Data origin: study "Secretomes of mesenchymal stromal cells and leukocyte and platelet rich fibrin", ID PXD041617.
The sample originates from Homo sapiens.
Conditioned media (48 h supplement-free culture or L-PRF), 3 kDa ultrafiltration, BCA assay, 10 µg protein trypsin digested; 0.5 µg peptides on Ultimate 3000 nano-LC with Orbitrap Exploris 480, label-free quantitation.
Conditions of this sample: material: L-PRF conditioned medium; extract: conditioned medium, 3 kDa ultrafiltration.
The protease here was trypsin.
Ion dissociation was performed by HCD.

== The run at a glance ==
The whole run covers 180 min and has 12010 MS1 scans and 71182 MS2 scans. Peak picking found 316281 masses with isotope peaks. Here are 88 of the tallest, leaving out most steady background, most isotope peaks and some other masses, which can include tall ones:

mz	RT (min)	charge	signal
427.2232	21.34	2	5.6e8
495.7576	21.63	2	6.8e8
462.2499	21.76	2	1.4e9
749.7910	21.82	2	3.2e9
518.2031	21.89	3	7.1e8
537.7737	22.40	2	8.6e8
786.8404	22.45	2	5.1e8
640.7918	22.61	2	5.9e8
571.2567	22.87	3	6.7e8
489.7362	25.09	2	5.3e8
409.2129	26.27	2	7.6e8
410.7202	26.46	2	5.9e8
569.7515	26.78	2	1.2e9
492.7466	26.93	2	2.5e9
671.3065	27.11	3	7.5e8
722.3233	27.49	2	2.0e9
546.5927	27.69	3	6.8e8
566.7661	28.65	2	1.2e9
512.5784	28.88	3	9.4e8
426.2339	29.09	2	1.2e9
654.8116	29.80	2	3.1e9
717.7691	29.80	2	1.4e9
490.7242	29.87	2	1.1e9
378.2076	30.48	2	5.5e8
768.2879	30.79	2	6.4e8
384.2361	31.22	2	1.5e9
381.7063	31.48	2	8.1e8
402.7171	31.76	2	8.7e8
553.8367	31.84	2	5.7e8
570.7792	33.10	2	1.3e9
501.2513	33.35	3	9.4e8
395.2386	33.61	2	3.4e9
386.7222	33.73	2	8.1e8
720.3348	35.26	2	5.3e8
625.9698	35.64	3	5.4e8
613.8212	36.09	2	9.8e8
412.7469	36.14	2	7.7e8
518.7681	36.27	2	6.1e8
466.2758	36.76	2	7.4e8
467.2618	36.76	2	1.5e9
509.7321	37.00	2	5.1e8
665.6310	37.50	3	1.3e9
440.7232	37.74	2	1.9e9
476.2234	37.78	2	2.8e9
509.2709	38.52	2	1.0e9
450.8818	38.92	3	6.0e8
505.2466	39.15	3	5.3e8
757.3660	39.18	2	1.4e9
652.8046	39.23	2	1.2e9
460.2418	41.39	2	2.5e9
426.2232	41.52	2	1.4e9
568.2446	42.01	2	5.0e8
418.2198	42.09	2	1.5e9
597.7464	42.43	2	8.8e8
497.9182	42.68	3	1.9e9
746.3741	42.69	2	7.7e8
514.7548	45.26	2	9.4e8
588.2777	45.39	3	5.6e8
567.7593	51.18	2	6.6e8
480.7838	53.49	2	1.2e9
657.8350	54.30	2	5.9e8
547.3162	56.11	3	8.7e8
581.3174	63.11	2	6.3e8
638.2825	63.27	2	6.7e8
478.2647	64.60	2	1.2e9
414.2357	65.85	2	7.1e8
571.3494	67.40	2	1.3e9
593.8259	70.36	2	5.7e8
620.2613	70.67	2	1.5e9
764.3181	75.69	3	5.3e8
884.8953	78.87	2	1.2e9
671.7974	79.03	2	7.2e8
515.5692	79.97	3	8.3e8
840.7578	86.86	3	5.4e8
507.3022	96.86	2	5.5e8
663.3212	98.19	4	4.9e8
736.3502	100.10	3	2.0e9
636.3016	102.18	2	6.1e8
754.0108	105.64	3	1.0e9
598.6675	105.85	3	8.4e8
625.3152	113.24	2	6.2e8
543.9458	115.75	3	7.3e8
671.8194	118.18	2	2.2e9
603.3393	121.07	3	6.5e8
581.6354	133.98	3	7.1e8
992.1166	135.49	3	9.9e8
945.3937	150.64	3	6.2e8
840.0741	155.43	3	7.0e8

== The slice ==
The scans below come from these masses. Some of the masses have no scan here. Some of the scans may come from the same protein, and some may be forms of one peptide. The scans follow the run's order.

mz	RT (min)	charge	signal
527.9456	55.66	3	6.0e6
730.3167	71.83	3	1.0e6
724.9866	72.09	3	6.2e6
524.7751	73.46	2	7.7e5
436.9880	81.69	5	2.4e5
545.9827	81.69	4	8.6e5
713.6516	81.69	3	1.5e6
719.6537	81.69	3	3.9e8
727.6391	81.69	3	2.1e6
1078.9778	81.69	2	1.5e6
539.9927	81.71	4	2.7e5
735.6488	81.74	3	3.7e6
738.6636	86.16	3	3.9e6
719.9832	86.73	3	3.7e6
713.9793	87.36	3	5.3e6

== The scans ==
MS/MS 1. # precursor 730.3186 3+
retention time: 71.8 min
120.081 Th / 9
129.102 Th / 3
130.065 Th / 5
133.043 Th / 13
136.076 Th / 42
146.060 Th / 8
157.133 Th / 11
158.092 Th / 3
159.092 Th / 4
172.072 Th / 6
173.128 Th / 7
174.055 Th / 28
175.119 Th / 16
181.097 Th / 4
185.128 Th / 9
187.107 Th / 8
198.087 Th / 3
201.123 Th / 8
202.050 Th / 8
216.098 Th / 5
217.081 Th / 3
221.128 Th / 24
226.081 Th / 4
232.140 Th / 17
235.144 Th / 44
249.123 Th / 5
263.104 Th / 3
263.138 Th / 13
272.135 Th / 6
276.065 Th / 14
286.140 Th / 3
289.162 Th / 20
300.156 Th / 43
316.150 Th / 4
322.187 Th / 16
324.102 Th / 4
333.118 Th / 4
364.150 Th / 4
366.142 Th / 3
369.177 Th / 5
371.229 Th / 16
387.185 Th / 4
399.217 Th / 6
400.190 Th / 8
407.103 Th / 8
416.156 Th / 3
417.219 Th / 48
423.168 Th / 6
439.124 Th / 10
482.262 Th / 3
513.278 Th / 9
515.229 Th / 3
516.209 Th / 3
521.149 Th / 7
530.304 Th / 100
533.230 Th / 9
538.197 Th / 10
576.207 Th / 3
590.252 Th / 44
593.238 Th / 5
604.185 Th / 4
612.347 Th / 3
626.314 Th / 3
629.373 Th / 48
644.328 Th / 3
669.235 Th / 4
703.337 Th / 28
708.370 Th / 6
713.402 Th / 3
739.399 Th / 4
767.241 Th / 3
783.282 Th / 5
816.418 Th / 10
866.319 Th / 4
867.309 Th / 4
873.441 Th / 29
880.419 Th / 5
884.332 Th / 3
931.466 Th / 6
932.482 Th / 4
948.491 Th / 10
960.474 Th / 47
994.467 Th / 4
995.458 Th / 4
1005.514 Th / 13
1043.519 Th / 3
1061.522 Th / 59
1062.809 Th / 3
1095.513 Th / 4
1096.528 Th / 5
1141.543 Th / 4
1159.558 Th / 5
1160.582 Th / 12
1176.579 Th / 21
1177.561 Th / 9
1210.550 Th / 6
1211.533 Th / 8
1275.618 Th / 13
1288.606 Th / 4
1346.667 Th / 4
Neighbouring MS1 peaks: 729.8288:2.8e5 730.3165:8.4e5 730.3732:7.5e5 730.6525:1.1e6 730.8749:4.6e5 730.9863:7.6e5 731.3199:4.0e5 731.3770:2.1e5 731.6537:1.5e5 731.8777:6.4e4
Top candidate: VYC[Carbamidomethyl]DMNTENGGW[Dioxidation]TVIQNR (confidence 90%)
Protein: Fibrinogen beta chain (FGB, P02675)
What each peak is:
| m/z | ion |
|---|---|
| 175.119 | y1 |
| 289.162 | y2 |
| 417.219 | y3 |
| 530.304 | y4 |
| 629.373 | y5 |
| 948.491 | y7 |
| 1005.514 | y8 |
| 1176.579 | y10 |
| 263.138 | b2 |
| 423.168 | b3 |
| 538.197 | b4 |
| 669.235 | b5 |
| 783.282 | b6 |
| 884.332 | b7 |
| 158.092 | y1-NH3 |
| 272.135 | y2-NH3 |
| 400.190 | y3-NH3 |
| 513.278 | y4-NH3 |
| 612.347 | y5-NH3 |
| 713.402 | y6-NH3 |
| 931.466 | y7-NH3 |
| 1159.558 | y10-NH3 |
| 1288.606 | y11-NH3 |
| 866.319 | b7-H2O |
| 867.309 | b7-NH3 |
| 235.144 | a2 |
| 333.118 | int. GGW[Dioxidation] |
| 407.103 | int. C[Carbamidomethyl]DM |
| 439.124 | int. YC[Carbamidomethyl]D |
| 521.149 | int. C[Carbamidomethyl]DMN |
| 133.043 | imm. C(cam) |
| 136.076 | imm. Y |
| 159.092 | imm. W |

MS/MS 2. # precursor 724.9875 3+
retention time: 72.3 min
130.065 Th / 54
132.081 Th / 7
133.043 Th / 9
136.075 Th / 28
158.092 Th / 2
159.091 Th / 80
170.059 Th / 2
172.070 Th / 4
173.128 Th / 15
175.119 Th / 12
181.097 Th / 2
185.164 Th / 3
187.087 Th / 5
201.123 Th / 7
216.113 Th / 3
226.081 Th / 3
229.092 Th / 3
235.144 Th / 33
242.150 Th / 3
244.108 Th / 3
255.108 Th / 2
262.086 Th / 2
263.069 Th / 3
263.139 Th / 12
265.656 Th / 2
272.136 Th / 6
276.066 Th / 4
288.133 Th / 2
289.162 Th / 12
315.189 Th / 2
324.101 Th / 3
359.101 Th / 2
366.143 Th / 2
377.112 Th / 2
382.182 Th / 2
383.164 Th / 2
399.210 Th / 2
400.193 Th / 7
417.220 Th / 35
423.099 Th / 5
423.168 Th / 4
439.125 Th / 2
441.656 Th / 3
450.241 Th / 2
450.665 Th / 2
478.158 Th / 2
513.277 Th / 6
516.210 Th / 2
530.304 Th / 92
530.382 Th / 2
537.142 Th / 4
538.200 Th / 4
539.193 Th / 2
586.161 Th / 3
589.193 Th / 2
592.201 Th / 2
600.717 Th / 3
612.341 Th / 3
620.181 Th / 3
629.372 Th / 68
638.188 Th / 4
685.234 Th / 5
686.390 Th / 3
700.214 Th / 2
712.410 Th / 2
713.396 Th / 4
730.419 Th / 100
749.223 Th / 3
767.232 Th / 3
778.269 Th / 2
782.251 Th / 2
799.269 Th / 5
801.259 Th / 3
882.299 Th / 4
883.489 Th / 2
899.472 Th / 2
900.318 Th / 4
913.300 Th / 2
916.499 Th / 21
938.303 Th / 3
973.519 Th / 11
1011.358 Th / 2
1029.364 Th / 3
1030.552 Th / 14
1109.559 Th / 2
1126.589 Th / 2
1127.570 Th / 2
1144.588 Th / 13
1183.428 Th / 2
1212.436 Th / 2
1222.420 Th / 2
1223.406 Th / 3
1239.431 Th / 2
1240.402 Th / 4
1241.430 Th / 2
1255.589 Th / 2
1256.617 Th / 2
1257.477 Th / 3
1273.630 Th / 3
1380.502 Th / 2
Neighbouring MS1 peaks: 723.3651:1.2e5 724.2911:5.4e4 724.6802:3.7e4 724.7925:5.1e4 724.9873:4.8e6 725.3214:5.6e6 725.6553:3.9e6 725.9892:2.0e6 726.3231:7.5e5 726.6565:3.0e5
Relative to scan 1, this peptide measures about 15.99 Da lighter. Shared peaks include scan 1's b2, b3, b4, y1, y2, y3, y4 and y5.
Top candidate: VYC[Carbamidomethyl]DM[Oxidation]NTENGGWTVIQNR (confidence 99%)
Protein: Fibrinogen beta chain (FGB, P02675)
What each peak is:
| m/z | ion |
|---|---|
| 175.119 | y1 |
| 289.162 | y2 |
| 417.220 | y3 |
| 530.304 | y4 |
| 265.656 | y4++ |
| 629.372 | y5 |
| 315.189 | y5++ |
| 730.419 | y6 |
| 916.499 | y7 |
| 973.519 | y8 |
| 1144.588 | y10 |
| 1273.630 | y11 |
| 263.139 | b2 |
| 423.168 | b3 |
| 538.200 | b4 |
| 685.234 | b5 |
| 799.269 | b6 |
| 900.318 | b7 |
| 1029.364 | b8 |
| 158.092 | y1-NH3 |
| 272.136 | y2-NH3 |
| 399.210 | y3-H2O |
| 400.193 | y3-NH3 |
| 513.277 | y4-NH3 |
| 612.341 | y5-NH3 |
| 712.410 | y6-H2O |
| 713.396 | y6-NH3 |
| 899.472 | y7-NH3 |
| 450.241 | y7-NH3++ |
| 782.251 | b6-NH3 |
| 1011.358 | b8-H2O |
| 1239.431 | b11-H2O |
| 235.144 | a2 |
| 172.070 | int. NG |
| 173.128 | int. TV-CO |
| 201.123 | int. TV |
| 216.113 | int. GW-CO |
| 229.092 | int. NGG |
| 242.150 | int. IQ |
| 244.108 | int. GW |
| 262.086 | int. M[Oxidation]N |
| 263.069 | int. DM[Oxidation] |
| 276.066 | int. C[Carbamidomethyl]D |
| 288.133 | int. WT |
| 324.101 | int. YC[Carbamidomethyl] |
| 377.112 | int. DM[Oxidation]N |
| 423.099 | int. C[Carbamidomethyl]DM[Oxidation] |
| 439.125 | int. YC[Carbamidomethyl]D |
| 478.158 | int. DM[Oxidation]NT |
| 537.142 | int. C[Carbamidomethyl]DM[Oxidation]N |
| 586.161 | int. YC[Carbamidomethyl]DM[Oxidation] |
| 133.043 | imm. C(cam) |
| 136.075 | imm. Y |
| 159.091 | imm. W |

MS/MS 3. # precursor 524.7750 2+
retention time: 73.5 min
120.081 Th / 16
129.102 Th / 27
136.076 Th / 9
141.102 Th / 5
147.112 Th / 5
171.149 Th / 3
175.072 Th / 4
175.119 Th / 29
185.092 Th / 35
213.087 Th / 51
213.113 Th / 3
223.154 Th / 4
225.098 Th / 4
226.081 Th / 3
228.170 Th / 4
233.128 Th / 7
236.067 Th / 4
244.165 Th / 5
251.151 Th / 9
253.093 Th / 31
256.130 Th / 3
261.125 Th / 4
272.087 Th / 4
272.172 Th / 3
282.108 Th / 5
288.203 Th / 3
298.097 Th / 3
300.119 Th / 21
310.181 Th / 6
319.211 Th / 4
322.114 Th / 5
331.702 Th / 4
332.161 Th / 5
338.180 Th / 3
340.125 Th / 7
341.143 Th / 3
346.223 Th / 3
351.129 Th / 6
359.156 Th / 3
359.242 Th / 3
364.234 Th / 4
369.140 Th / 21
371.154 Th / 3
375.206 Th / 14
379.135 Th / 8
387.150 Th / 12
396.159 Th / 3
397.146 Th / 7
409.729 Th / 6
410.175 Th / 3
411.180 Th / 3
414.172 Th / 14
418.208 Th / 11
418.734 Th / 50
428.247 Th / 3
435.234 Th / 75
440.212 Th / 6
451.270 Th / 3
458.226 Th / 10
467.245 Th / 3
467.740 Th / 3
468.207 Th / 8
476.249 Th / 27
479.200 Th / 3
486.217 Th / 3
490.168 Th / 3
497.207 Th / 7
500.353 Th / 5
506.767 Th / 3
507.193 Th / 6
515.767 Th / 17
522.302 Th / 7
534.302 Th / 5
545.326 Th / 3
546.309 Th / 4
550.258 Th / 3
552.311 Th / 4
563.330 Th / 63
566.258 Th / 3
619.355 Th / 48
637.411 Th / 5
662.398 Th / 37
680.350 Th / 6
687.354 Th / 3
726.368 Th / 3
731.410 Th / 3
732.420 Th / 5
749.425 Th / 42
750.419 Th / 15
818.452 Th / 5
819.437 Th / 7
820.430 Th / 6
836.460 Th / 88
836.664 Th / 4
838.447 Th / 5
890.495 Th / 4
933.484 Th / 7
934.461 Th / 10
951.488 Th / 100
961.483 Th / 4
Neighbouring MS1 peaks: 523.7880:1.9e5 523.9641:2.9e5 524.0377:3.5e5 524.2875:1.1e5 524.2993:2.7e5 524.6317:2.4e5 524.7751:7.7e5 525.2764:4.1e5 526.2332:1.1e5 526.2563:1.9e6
Top candidate: PDSSVKPYR (confidence 99%)
Protein: Fibrinogen beta chain (FGB, P02675)
What each peak is:
| m/z | ion |
|---|---|
| 175.119 | y1 |
| 338.180 | y2 |
| 435.234 | y3 |
| 563.330 | y4 |
| 662.398 | y5 |
| 331.702 | y5++ |
| 749.425 | y6 |
| 836.460 | y7 |
| 418.734 | y7++ |
| 951.488 | y8 |
| 476.249 | y8++ |
| 213.087 | b2 |
| 300.119 | b3 |
| 387.150 | b4 |
| 486.217 | b5 |
| 418.208 | y3-NH3 |
| 818.452 | y7-H2O |
| 819.437 | y7-NH3 |
| 409.729 | y7-H2O++ |
| 933.484 | y8-H2O |
| 934.461 | y8-NH3 |
| 467.245 | y8-H2O++ |
| 282.108 | b3-H2O |
| 369.140 | b4-H2O |
| 468.207 | b5-H2O |
| 185.092 | a2 |
| 359.156 | a4 |
| 458.226 | a5 |
| 515.767 | parent-H2O++ |
| 175.072 | int. SS |
| 228.170 | int. VK |
| 233.128 | int. PY-CO |
| 261.125 | int. PY |
| 136.076 | imm. Y |

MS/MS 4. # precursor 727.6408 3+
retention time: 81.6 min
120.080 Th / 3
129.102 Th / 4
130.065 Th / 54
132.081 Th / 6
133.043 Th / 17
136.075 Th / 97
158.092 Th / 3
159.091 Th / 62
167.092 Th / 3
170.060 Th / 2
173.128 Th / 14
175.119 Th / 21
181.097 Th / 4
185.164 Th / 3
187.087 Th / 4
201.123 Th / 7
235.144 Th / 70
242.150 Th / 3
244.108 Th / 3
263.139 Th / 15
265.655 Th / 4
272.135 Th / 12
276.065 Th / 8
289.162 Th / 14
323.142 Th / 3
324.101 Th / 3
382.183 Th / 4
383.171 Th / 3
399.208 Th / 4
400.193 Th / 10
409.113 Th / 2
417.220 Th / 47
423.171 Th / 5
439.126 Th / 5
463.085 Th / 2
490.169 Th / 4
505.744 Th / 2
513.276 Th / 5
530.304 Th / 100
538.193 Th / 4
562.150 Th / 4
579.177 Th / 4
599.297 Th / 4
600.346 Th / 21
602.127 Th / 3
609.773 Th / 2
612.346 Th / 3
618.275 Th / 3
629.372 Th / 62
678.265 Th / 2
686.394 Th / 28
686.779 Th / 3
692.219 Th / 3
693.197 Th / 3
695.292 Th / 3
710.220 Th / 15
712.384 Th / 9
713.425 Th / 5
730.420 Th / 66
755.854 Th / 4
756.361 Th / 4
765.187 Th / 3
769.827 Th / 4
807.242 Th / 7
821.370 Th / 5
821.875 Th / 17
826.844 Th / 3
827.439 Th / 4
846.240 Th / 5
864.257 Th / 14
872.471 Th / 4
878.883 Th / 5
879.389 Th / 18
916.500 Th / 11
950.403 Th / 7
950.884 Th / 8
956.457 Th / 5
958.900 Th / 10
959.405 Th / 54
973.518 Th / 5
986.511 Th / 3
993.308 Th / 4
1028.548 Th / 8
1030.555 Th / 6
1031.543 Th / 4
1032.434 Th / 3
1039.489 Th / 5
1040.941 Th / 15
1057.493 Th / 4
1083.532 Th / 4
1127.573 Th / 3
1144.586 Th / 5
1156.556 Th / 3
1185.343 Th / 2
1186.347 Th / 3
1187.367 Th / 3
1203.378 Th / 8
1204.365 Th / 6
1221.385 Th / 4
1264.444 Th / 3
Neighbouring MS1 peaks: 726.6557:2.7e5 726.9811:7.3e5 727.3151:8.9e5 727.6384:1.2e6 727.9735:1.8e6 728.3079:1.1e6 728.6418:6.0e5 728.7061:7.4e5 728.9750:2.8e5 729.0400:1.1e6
Relative to scan 2, the neutral mass is about 7.96 Da heavier. Shared peaks include that scan's y3, y4, y4++, y5, y6, y7, y8 and y10. Moved by the same mass: scan 2's b5 to 693.197, b6 to 807.242.
Top candidate: VYC[Carbamidomethyl]DMNTENGGWTVIQNR plus an aluminium ion in place of three protons (+23.958 Da), site not determined (confidence 90%)
Protein: Fibrinogen beta chain (FGB, P02675)
What each peak is:
| m/z | ion |
|---|---|
| 175.119 | y1 |
| 289.162 | y2 |
| 417.220 | y3 |
| 530.304 | y4 |
| 265.655 | y4++ |
| 629.372 | y5 |
| 730.420 | y6 |
| 916.500 | y7 |
| 973.518 | y8 |
| 1144.586 | y10 |
| 263.139 | b2 |
| 423.171 | b3 |
| 562.150 | b4 |
| 693.197 | b5 |
| 807.242 | b6 |
| 158.092 | y1-NH3 |
| 272.135 | y2-NH3 |
| 399.208 | y3-H2O |
| 400.193 | y3-NH3 |
| 513.276 | y4-NH3 |
| 612.346 | y5-NH3 |
| 950.884 | y16-H2O++ |
| 235.144 | a2 |
| 173.128 | int. TV-CO |
| 201.123 | int. TV |
| 242.150 | int. IQ |
| 244.108 | int. GW |
| 324.101 | int. YC[Carbamidomethyl] |
| 463.085 | int. YC[Carbamidomethyl]D[Cation:Al] |
| 133.043 | imm. C(cam) |
| 136.075 | imm. Y |
| 159.091 | imm. W |

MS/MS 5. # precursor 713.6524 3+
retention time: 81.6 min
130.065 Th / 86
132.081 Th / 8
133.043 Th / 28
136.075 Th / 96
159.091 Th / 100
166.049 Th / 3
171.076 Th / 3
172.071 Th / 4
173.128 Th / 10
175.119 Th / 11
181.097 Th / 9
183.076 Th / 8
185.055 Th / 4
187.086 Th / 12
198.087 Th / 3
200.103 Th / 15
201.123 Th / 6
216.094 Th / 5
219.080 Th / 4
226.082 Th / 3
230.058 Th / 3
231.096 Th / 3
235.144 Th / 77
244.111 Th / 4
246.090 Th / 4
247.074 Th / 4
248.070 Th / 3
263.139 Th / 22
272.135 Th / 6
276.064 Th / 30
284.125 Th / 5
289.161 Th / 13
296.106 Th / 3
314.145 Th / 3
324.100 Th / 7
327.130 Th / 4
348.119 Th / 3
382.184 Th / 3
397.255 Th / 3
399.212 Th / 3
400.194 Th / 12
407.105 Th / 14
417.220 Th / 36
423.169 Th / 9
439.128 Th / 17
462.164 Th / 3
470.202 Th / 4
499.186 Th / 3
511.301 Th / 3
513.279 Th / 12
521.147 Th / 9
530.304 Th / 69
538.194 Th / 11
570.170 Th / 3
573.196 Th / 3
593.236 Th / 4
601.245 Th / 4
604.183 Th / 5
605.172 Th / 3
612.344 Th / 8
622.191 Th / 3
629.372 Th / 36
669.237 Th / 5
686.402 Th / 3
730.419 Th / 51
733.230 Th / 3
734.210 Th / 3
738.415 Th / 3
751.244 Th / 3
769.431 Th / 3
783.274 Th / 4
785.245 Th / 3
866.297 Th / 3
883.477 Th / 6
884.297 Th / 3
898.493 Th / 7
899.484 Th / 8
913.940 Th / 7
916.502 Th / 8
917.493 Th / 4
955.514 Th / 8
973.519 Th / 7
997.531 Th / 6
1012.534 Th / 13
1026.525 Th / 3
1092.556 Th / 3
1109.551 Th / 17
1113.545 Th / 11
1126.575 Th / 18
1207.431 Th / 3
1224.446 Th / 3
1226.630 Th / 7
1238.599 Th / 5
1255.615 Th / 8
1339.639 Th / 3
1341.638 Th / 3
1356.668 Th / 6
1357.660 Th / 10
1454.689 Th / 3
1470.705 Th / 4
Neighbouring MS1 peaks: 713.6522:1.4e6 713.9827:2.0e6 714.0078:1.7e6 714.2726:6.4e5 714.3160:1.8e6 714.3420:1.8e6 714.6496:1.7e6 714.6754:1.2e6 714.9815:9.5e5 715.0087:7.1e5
Top candidate: unidentified

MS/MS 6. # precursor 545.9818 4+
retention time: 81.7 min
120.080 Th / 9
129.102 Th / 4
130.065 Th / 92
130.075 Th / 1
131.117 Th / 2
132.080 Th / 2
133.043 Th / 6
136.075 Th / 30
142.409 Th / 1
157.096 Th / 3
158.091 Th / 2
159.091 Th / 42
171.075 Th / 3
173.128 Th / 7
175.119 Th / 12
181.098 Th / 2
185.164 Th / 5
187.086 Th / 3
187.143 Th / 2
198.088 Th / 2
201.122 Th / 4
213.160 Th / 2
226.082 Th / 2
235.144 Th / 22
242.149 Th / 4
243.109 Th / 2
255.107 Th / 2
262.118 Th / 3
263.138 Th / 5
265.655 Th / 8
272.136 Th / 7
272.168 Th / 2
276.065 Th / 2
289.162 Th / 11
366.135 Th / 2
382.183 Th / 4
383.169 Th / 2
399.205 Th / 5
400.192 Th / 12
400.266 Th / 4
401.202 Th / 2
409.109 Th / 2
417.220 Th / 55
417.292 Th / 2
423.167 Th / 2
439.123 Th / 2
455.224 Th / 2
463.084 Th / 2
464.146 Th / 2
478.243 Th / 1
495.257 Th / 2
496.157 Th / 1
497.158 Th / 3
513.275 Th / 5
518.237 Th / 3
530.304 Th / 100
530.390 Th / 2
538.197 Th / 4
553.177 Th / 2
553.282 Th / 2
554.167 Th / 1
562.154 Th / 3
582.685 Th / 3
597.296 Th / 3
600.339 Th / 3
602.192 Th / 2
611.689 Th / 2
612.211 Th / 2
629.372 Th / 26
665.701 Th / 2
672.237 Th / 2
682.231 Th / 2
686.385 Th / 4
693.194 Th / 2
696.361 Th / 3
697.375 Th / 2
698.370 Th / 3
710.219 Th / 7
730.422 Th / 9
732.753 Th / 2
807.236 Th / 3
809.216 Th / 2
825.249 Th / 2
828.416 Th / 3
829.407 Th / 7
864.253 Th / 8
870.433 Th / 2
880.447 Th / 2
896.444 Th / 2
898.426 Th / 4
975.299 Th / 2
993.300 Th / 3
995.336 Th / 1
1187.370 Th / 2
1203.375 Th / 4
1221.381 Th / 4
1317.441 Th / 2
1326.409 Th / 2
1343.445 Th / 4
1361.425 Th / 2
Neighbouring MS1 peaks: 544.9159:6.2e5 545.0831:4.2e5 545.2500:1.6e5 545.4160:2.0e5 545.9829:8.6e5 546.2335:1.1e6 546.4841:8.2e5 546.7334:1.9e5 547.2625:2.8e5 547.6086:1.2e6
The same neutral mass as scan 4, at another charge and at about the same time. The peaks in common include that scan's b6, y1, y2, y3, y4, y4++, y5 and y6.
Top candidate: VYC[Carbamidomethyl]DMNTENGGWTVIQNR and an aluminium ion in place of three protons (+23.958 Da), position not fixed by the fragments (confidence 90%)
Protein: Fibrinogen beta chain (FGB, P02675)
What each peak is:
| m/z | ion |
|---|---|
| 175.119 | y1 |
| 289.162 | y2 |
| 417.220 | y3 |
| 530.304 | y4 |
| 265.655 | y4++ |
| 629.372 | y5 |
| 730.422 | y6 |
| 263.138 | b2 |
| 423.167 | b3 |
| 562.154 | b4 |
| 693.194 | b5 |
| 807.236 | b6 |
| 158.091 | y1-NH3 |
| 272.136 | y2-NH3 |
| 400.192 | y3-NH3 |
| 513.275 | y4-NH3 |
| 235.144 | a2 |
| 173.128 | int. TV-CO |
| 185.164 | int. VI-CO |
| 201.122 | int. TV |
| 213.160 | int. VI |
| 242.149 | int. IQ |
| 243.109 | int. QN |
| 463.084 | int. YC[Carbamidomethyl]D[Cation:Al] |
| 133.043 | imm. C(cam) |
| 136.075 | imm. Y |
| 159.091 | imm. W |

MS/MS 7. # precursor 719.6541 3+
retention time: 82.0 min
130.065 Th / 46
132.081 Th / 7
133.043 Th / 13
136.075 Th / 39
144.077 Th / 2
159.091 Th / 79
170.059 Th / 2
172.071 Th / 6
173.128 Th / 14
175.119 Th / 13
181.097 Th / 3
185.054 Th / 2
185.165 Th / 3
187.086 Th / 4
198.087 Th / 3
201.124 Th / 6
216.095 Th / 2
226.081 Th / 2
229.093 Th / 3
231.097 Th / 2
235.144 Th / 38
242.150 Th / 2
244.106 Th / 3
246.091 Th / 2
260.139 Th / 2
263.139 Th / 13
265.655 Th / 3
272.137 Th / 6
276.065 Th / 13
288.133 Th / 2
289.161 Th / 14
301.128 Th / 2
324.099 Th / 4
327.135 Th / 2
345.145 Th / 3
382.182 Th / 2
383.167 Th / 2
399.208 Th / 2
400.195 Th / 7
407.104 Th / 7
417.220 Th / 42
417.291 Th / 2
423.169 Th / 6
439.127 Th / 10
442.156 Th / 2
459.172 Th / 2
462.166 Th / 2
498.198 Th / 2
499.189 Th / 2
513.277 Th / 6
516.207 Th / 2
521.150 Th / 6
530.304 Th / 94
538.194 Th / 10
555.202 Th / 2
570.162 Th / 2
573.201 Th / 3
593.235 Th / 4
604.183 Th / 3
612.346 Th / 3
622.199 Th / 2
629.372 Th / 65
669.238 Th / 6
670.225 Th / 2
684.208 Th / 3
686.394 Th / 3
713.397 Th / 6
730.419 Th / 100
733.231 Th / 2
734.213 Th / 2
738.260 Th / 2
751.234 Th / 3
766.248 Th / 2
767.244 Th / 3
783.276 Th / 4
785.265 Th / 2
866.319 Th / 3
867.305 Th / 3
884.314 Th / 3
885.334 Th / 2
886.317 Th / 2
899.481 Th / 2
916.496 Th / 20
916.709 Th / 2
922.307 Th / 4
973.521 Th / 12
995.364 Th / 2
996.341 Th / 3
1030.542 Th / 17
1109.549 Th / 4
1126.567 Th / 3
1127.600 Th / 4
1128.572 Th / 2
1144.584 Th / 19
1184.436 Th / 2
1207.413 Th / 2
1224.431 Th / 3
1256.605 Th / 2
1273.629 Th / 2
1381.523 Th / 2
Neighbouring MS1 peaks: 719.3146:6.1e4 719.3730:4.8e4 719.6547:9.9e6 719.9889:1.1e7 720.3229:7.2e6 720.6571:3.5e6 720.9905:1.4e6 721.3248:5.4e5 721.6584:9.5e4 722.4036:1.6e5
Compared with scan 2, the neutral mass is about 16.00 Da lighter. The peaks in common include that scan's y4, y4++, y5, y6, y7, y8, y10 and y11. Moved by the same mass: scan 2's b5 to 669.238, b6 to 783.276.
Top candidate: VYC[Carbamidomethyl]DMNTENGGWTVIQNR (confidence 99%)
Protein: Fibrinogen beta chain (FGB, P02675)
What each peak is:
| m/z | ion |
|---|---|
| 175.119 | y1 |
| 289.161 | y2 |
| 417.220 | y3 |
| 530.304 | y4 |
| 265.655 | y4++ |
| 629.372 | y5 |
| 730.419 | y6 |
| 916.496 | y7 |
| 973.521 | y8 |
| 1030.542 | y9 |
| 1144.584 | y10 |
| 1273.629 | y11 |
| 263.139 | b2 |
| 423.169 | b3 |
| 538.194 | b4 |
| 669.238 | b5 |
| 783.276 | b6 |
| 1184.436 | b10 |
| 272.137 | y2-NH3 |
| 399.208 | y3-H2O |
| 400.195 | y3-NH3 |
| 513.277 | y4-NH3 |
| 612.346 | y5-NH3 |
| 713.397 | y6-NH3 |
| 1126.567 | y10-H2O |
| 1256.605 | y11-NH3 |
| 766.248 | b6-NH3 |
| 866.319 | b7-H2O |
| 867.305 | b7-NH3 |
| 995.364 | b8-H2O |
| 996.341 | b8-NH3 |
| 1224.431 | b11-NH3 |
| 235.144 | a2 |
| 144.077 | int. NG-CO |
| 172.071 | int. NG |
| 173.128 | int. TV-CO |
| 201.124 | int. TV |
| 229.093 | int. NGG |
| 231.097 | int. TE |
| 242.150 | int. IQ |
| 244.106 | int. GW |
| 246.091 | int. MN |
| 260.139 | int. WT-CO |
| 276.065 | int. C[Carbamidomethyl]D |
| 288.133 | int. WT |
| 301.128 | int. GGW |
| 324.099 | int. YC[Carbamidomethyl] |
| 407.104 | int. C[Carbamidomethyl]DM |
| 439.127 | int. YC[Carbamidomethyl]D |
| 462.166 | int. DMNT |
| 521.150 | int. C[Carbamidomethyl]DMN |
| 133.043 | imm. C(cam) |
| 136.075 | imm. Y |
| 159.091 | imm. W |

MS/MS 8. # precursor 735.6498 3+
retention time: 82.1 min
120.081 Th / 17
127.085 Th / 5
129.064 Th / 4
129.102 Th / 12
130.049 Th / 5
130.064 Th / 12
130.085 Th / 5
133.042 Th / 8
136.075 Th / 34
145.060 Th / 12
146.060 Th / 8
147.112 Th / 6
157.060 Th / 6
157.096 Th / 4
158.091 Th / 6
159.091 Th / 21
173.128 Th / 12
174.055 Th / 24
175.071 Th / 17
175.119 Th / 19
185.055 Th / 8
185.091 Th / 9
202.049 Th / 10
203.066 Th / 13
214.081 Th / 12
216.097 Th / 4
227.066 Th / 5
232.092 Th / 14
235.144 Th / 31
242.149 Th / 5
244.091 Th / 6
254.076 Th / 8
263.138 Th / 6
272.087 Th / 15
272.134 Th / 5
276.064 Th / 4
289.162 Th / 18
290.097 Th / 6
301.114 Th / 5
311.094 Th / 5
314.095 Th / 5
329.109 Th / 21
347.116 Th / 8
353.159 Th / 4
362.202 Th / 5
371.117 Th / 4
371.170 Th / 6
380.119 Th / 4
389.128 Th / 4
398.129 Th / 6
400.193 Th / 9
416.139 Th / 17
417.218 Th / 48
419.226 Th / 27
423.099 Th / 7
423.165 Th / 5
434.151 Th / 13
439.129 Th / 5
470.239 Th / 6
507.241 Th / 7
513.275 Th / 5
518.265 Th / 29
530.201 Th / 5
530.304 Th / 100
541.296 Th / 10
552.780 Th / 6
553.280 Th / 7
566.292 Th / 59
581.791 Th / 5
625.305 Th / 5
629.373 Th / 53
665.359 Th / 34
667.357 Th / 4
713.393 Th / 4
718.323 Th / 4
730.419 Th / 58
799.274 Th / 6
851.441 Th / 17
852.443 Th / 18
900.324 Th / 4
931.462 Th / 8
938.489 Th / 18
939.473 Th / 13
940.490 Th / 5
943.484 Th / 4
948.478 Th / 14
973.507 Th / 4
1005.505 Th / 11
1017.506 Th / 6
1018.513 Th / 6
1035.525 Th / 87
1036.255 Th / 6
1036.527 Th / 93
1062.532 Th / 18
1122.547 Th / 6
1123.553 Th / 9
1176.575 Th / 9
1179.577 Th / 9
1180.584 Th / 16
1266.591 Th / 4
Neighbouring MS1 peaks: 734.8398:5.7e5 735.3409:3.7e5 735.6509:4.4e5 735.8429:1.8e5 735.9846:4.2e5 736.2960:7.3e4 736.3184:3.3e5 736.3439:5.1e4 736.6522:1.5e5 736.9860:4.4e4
Compared with scan 1, this peptide measures about 15.99 Da heavier. The peaks in common include that scan's y1, y2, y3, y4, y5, y7, y8 and y10. Moved by the same mass: scan 1's b6 to 799.274, b7 to 900.324.
Top candidate: VYC[Carbamidomethyl]DM[Oxidation]NTENGGW[Dioxidation]TVIQNR (confidence 90%)
Protein: Fibrinogen beta chain (FGB, P02675)
What each peak is:
| m/z | ion |
|---|---|
| 175.119 | y1 |
| 289.162 | y2 |
| 417.218 | y3 |
| 530.304 | y4 |
| 629.373 | y5 |
| 730.419 | y6 |
| 948.478 | y7 |
| 1005.505 | y8 |
| 1062.532 | y9 |
| 1176.575 | y10 |
| 263.138 | b2 |
| 423.165 | b3 |
| 799.274 | b6 |
| 900.324 | b7 |
| 158.091 | y1-NH3 |
| 272.134 | y2-NH3 |
| 400.193 | y3-NH3 |
| 513.275 | y4-NH3 |
| 713.393 | y6-NH3 |
| 931.462 | y7-NH3 |
| 235.144 | a2 |
| 301.114 | int. ENG |
| 423.099 | int. C[Carbamidomethyl]DM[Oxidation] |
| 439.129 | int. YC[Carbamidomethyl]D |
| 133.042 | imm. C(cam) |
| 136.075 | imm. Y |
| 159.091 | imm. W |

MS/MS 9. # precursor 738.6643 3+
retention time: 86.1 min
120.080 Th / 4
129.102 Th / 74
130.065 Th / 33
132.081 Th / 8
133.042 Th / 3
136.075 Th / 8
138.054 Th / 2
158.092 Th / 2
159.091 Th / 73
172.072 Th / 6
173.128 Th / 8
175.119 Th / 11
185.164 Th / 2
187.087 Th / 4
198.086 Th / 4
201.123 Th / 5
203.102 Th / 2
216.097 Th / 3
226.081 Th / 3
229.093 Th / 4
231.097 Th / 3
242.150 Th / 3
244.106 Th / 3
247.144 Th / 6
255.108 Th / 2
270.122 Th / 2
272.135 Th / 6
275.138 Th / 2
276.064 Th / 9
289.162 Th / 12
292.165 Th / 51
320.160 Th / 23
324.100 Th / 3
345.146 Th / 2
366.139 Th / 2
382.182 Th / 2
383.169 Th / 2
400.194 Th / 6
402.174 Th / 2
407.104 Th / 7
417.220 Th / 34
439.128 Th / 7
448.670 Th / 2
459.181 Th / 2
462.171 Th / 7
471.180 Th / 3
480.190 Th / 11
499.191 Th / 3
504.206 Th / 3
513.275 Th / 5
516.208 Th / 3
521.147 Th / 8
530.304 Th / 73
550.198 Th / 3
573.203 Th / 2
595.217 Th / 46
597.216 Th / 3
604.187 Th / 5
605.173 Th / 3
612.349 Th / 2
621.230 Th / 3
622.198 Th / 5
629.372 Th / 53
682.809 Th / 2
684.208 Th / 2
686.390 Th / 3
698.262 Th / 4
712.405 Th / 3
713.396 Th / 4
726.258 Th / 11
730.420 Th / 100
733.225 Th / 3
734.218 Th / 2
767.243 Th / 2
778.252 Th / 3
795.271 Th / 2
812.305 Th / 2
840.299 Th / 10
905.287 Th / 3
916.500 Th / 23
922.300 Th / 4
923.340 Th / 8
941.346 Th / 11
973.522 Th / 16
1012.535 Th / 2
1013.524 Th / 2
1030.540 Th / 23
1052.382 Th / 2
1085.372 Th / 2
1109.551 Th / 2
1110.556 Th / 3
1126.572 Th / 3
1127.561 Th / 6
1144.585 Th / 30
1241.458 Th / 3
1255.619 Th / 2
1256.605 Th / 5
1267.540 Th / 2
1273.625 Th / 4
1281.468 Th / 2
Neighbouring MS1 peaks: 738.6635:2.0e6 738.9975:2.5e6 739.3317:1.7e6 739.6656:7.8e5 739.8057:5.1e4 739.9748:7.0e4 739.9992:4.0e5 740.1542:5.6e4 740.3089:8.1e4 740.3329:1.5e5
Compared with scan 7, this peptide measures about 57.03 Da heavier. Recurring here: scan 7's y4, y5, y6, y7, y8, y9, y10 and y11. Moved by the same mass: that scan's b2 to 320.160, b3 to 480.190, b4 to 595.217, b5 to 726.258, b6 to 840.299.
Top candidate: [Carbamidomethyl]-VYC[Carbamidomethyl]DMNTENGGWTVIQNR (confidence 75%)
Protein: Fibrinogen beta chain (FGB, P02675), if the peptide is right
What each peak is:
| m/z | ion |
|---|---|
| 175.119 | y1 |
| 289.162 | y2 |
| 417.220 | y3 |
| 530.304 | y4 |
| 629.372 | y5 |
| 730.420 | y6 |
| 916.500 | y7 |
| 973.522 | y8 |
| 1030.540 | y9 |
| 1144.585 | y10 |
| 1273.625 | y11 |
| 320.160 | b2 |
| 480.190 | b3 |
| 595.217 | b4 |
| 726.258 | b5 |
| 840.299 | b6 |
| 941.346 | b7 |
| 1241.458 | b10 |
| 158.092 | y1-NH3 |
| 272.135 | y2-NH3 |
| 400.194 | y3-NH3 |
| 513.275 | y4-NH3 |
| 612.349 | y5-NH3 |
| 712.405 | y6-H2O |
| 713.396 | y6-NH3 |
| 1012.535 | y9-H2O |
| 1013.524 | y9-NH3 |
| 1126.572 | y10-H2O |
| 1127.561 | y10-NH3 |
| 1255.619 | y11-H2O |
| 1256.605 | y11-NH3 |
| 923.340 | b7-H2O |
| 1052.382 | b8-H2O |
| 129.102 | a1 |
| 292.165 | a2 |
| 698.262 | a5 |
| 812.305 | a6 |
| 172.072 | int. NG |
| 173.128 | int. TV-CO |
| 198.086 | int. NT-H2O |
| 201.123 | int. TV |
| 203.102 | int. TE-CO |
| 216.097 | int. NT |
| 229.093 | int. NGG |
| 231.097 | int. TE |
| 242.150 | int. IQ |
| 244.106 | int. GW |
| 276.064 | int. C[Carbamidomethyl]D |
| 324.100 | int. YC[Carbamidomethyl] |
| 402.174 | int. GGWT |
| 407.104 | int. C[Carbamidomethyl]DM |
| 439.128 | int. YC[Carbamidomethyl]D |
| 459.181 | int. NTEN |
| 521.147 | int. C[Carbamidomethyl]DMN |
| 133.042 | imm. C(cam) |
| 136.075 | imm. Y |
| 159.091 | imm. W |

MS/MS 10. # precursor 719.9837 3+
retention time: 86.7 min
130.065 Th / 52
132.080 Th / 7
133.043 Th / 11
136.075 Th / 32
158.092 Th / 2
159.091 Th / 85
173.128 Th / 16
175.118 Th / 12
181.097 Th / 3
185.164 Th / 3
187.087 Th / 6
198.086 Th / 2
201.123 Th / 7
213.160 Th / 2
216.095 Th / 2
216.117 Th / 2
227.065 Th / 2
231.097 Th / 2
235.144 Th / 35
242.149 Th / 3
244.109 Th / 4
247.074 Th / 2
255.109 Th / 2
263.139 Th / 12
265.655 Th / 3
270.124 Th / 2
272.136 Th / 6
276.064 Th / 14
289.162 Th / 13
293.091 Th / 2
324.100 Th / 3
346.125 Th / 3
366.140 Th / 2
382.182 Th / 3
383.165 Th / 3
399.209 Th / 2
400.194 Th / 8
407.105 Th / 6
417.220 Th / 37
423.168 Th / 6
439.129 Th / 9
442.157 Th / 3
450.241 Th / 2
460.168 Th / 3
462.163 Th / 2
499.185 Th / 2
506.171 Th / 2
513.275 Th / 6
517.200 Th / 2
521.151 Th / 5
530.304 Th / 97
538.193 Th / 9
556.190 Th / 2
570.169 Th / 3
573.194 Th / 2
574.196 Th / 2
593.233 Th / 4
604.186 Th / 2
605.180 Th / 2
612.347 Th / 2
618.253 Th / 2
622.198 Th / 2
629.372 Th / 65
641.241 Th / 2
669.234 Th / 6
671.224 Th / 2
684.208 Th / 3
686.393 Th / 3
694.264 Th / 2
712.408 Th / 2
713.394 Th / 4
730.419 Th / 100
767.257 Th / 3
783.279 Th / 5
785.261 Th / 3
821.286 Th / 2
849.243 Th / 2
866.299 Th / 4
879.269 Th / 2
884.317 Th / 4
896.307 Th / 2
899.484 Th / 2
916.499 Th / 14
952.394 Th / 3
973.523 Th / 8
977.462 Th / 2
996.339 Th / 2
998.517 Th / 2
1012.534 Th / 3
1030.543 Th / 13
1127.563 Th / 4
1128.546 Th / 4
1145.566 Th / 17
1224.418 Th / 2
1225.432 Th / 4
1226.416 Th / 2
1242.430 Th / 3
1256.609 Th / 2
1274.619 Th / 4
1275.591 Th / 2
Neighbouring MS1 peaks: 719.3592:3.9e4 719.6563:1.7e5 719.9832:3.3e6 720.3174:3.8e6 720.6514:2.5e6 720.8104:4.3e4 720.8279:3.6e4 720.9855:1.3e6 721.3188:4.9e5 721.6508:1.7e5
Relative to scan 7, the neutral mass is about 0.99 Da heavier. Recurring here: scan 7's y3, y4, y4++, y5, y6, y7, y8 and y9. Shifted by that mass: that scan's y10 to 1145.566, y11 to 1274.619.
Top candidate: VYC[Carbamidomethyl]DMNTEN[Deamidated]GGWTVIQNR (confidence 99%)
Protein: Fibrinogen beta chain (FGB, P02675)
What each peak is:
| m/z | ion |
|---|---|
| 175.118 | y1 |
| 289.162 | y2 |
| 417.220 | y3 |
| 530.304 | y4 |
| 265.655 | y4++ |
| 629.372 | y5 |
| 730.419 | y6 |
| 916.499 | y7 |
| 973.523 | y8 |
| 1030.543 | y9 |
| 1145.566 | y10 |
| 1274.619 | y11 |
| 263.139 | b2 |
| 423.168 | b3 |
| 538.193 | b4 |
| 669.234 | b5 |
| 783.279 | b6 |
| 1242.430 | b11 |
| 158.092 | y1-NH3 |
| 272.136 | y2-NH3 |
| 399.209 | y3-H2O |
| 400.194 | y3-NH3 |
| 513.275 | y4-NH3 |
| 612.347 | y5-NH3 |
| 712.408 | y6-H2O |
| 713.394 | y6-NH3 |
| 450.241 | y7-NH3++ |
| 1012.534 | y9-H2O |
| 1127.563 | y10-H2O |
| 1128.546 | y10-NH3 |
| 1256.609 | y11-H2O |
| 996.339 | b8-NH3 |
| 1224.418 | b11-H2O |
| 235.144 | a2 |
| 641.241 | a5 |
| 173.128 | int. TV-CO |
| 185.164 | int. VI-CO |
| 201.123 | int. TV |
| 213.160 | int. VI |
| 231.097 | int. TE |
| 242.149 | int. IQ |
| 244.109 | int. GW |
| 247.074 | int. DM |
| 276.064 | int. C[Carbamidomethyl]D |
| 324.100 | int. YC[Carbamidomethyl] |
| 346.125 | int. TEN[Deamidated] |
| 407.105 | int. C[Carbamidomethyl]DM |
| 439.129 | int. YC[Carbamidomethyl]D |
| 460.168 | int. NTEN[Deamidated] |
| 462.163 | int. DMNT |
| 521.151 | int. C[Carbamidomethyl]DMN |
| 570.169 | int. YC[Carbamidomethyl]DM |
| 133.043 | imm. C(cam) |
| 136.075 | imm. Y |
| 159.091 | imm. W |

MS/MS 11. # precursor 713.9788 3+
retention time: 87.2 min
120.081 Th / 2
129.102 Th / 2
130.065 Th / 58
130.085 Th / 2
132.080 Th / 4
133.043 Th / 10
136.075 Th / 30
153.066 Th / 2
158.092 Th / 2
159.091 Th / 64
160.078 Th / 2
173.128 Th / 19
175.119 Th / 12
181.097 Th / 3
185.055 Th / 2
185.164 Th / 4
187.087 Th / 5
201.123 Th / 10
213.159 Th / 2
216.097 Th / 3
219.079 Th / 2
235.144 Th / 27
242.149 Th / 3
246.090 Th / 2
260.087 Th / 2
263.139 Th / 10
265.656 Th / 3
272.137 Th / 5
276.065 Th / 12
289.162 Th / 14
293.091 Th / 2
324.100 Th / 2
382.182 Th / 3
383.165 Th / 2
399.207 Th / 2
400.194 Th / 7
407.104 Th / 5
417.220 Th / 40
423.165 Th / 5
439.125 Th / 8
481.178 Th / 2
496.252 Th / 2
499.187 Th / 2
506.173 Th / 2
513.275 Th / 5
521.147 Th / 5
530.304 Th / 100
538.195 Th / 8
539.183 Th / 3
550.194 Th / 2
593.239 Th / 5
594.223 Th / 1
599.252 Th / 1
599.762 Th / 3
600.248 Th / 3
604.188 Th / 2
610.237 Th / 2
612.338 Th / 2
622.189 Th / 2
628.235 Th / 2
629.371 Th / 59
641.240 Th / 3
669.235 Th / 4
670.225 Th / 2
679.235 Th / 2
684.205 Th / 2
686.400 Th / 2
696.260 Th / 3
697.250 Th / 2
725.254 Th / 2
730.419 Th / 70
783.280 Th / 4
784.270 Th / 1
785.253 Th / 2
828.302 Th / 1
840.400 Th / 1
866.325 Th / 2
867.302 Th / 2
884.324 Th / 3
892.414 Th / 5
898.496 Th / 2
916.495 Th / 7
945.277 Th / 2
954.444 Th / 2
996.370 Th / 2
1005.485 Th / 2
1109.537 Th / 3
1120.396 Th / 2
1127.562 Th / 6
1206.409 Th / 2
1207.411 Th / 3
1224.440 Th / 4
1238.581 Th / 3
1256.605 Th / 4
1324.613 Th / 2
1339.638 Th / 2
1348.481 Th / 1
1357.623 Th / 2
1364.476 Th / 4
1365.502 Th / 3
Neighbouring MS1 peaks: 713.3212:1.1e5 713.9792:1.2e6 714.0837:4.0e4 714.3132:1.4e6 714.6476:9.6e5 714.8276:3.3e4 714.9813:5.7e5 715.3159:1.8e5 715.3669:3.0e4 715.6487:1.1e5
Against scan 7, this peptide measures about 17.03 Da lighter. Shared peaks include scan 7's y1, y2, y3, y4, y4++, y5, y6 and y7. Moved by the same mass: scan 7's y10 to 1127.562, y11 to 1256.605.
Top candidate: VYC[Carbamidomethyl]DMNTEN[Ammonia-loss]GGWTVIQNR (confidence 70%)
Protein: Fibrinogen beta chain (FGB, P02675), if the peptide is right
What each peak is:
| m/z | ion |
|---|---|
| 175.119 | y1 |
| 289.162 | y2 |
| 417.220 | y3 |
| 530.304 | y4 |
| 265.656 | y4++ |
| 629.371 | y5 |
| 730.419 | y6 |
| 916.495 | y7 |
| 1127.562 | y10 |
| 1256.605 | y11 |
| 263.139 | b2 |
| 423.165 | b3 |
| 538.195 | b4 |
| 669.235 | b5 |
| 783.280 | b6 |
| 884.324 | b7 |
| 1224.440 | b11 |
| 158.092 | y1-NH3 |
| 272.137 | y2-NH3 |
| 399.207 | y3-H2O |
| 400.194 | y3-NH3 |
| 513.275 | y4-NH3 |
| 612.338 | y5-NH3 |
| 898.496 | y7-H2O |
| 1109.537 | y10-H2O |
| 1238.581 | y11-H2O |
| 1339.638 | y12-H2O |
| 866.325 | b7-H2O |
| 867.302 | b7-NH3 |
| 1206.409 | b11-H2O |
| 1207.411 | b11-NH3 |
| 235.144 | a2 |
| 641.240 | a5 |
| 173.128 | int. TV-CO |
| 185.164 | int. VI-CO |
| 201.123 | int. TV |
| 213.159 | int. VI |
| 216.097 | int. NT |
| 242.149 | int. IQ |
| 246.090 | int. MN |
| 276.065 | int. C[Carbamidomethyl]D |
| 324.100 | int. YC[Carbamidomethyl] |
| 407.104 | int. C[Carbamidomethyl]DM |
| 439.125 | int. YC[Carbamidomethyl]D |
| 521.147 | int. C[Carbamidomethyl]DMN |
| 133.043 | imm. C(cam) |
| 136.075 | imm. Y |
| 159.091 | imm. W |

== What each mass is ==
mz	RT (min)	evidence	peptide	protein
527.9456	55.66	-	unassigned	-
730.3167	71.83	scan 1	VYC[Carbamidomethyl]DMNTENGGW[Dioxidation]TVIQNR	FGB
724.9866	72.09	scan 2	VYC[Carbamidomethyl]DM[Oxidation]NTENGGWTVIQNR	FGB
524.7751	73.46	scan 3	PDSSVKPYR	FGB
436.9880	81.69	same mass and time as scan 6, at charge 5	VYC[Carbamidomethyl]DMNTENGGWTVIQNR with an aluminium ion in place of three protons (+23.958 Da) (unlocalised)	FGB
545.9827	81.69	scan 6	VYC[Carbamidomethyl]DMNTENGGWTVIQNR plus an aluminium ion in place of three protons (+23.958 Da), site not determined	FGB
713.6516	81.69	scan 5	unassigned	-
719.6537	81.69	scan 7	VYC[Carbamidomethyl]DMNTENGGWTVIQNR	FGB
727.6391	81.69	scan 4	VYC[Carbamidomethyl]DMNTENGGWTVIQNR with an aluminium ion in place of three protons (+23.958 Da); the site is not settled	FGB
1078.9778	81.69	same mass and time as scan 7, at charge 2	VYC[Carbamidomethyl]DMNTENGGWTVIQNR	FGB
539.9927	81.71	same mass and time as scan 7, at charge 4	VYC[Carbamidomethyl]DMNTENGGWTVIQNR	FGB
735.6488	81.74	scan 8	VYC[Carbamidomethyl]DM[Oxidation]NTENGGW[Dioxidation]TVIQNR	FGB
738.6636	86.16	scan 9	[Carbamidomethyl]-VYC[Carbamidomethyl]DMNTENGGWTVIQNR (uncertain)	FGB, if the peptide is right
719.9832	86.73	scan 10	VYC[Carbamidomethyl]DMNTEN[Deamidated]GGWTVIQNR	FGB
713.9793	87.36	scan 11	VYC[Carbamidomethyl]DMNTEN[Ammonia-loss]GGWTVIQNR (uncertain)	FGB, if the peptide is right

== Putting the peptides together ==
- Scans 1, 2, 3, 4, 6, 7, 8 and 10: 2 peptides of Fibrinogen beta chain (FGB, P02675). These scans cover residues 259-285 of its 491 residues. Scans 9 and 11 may belong here too.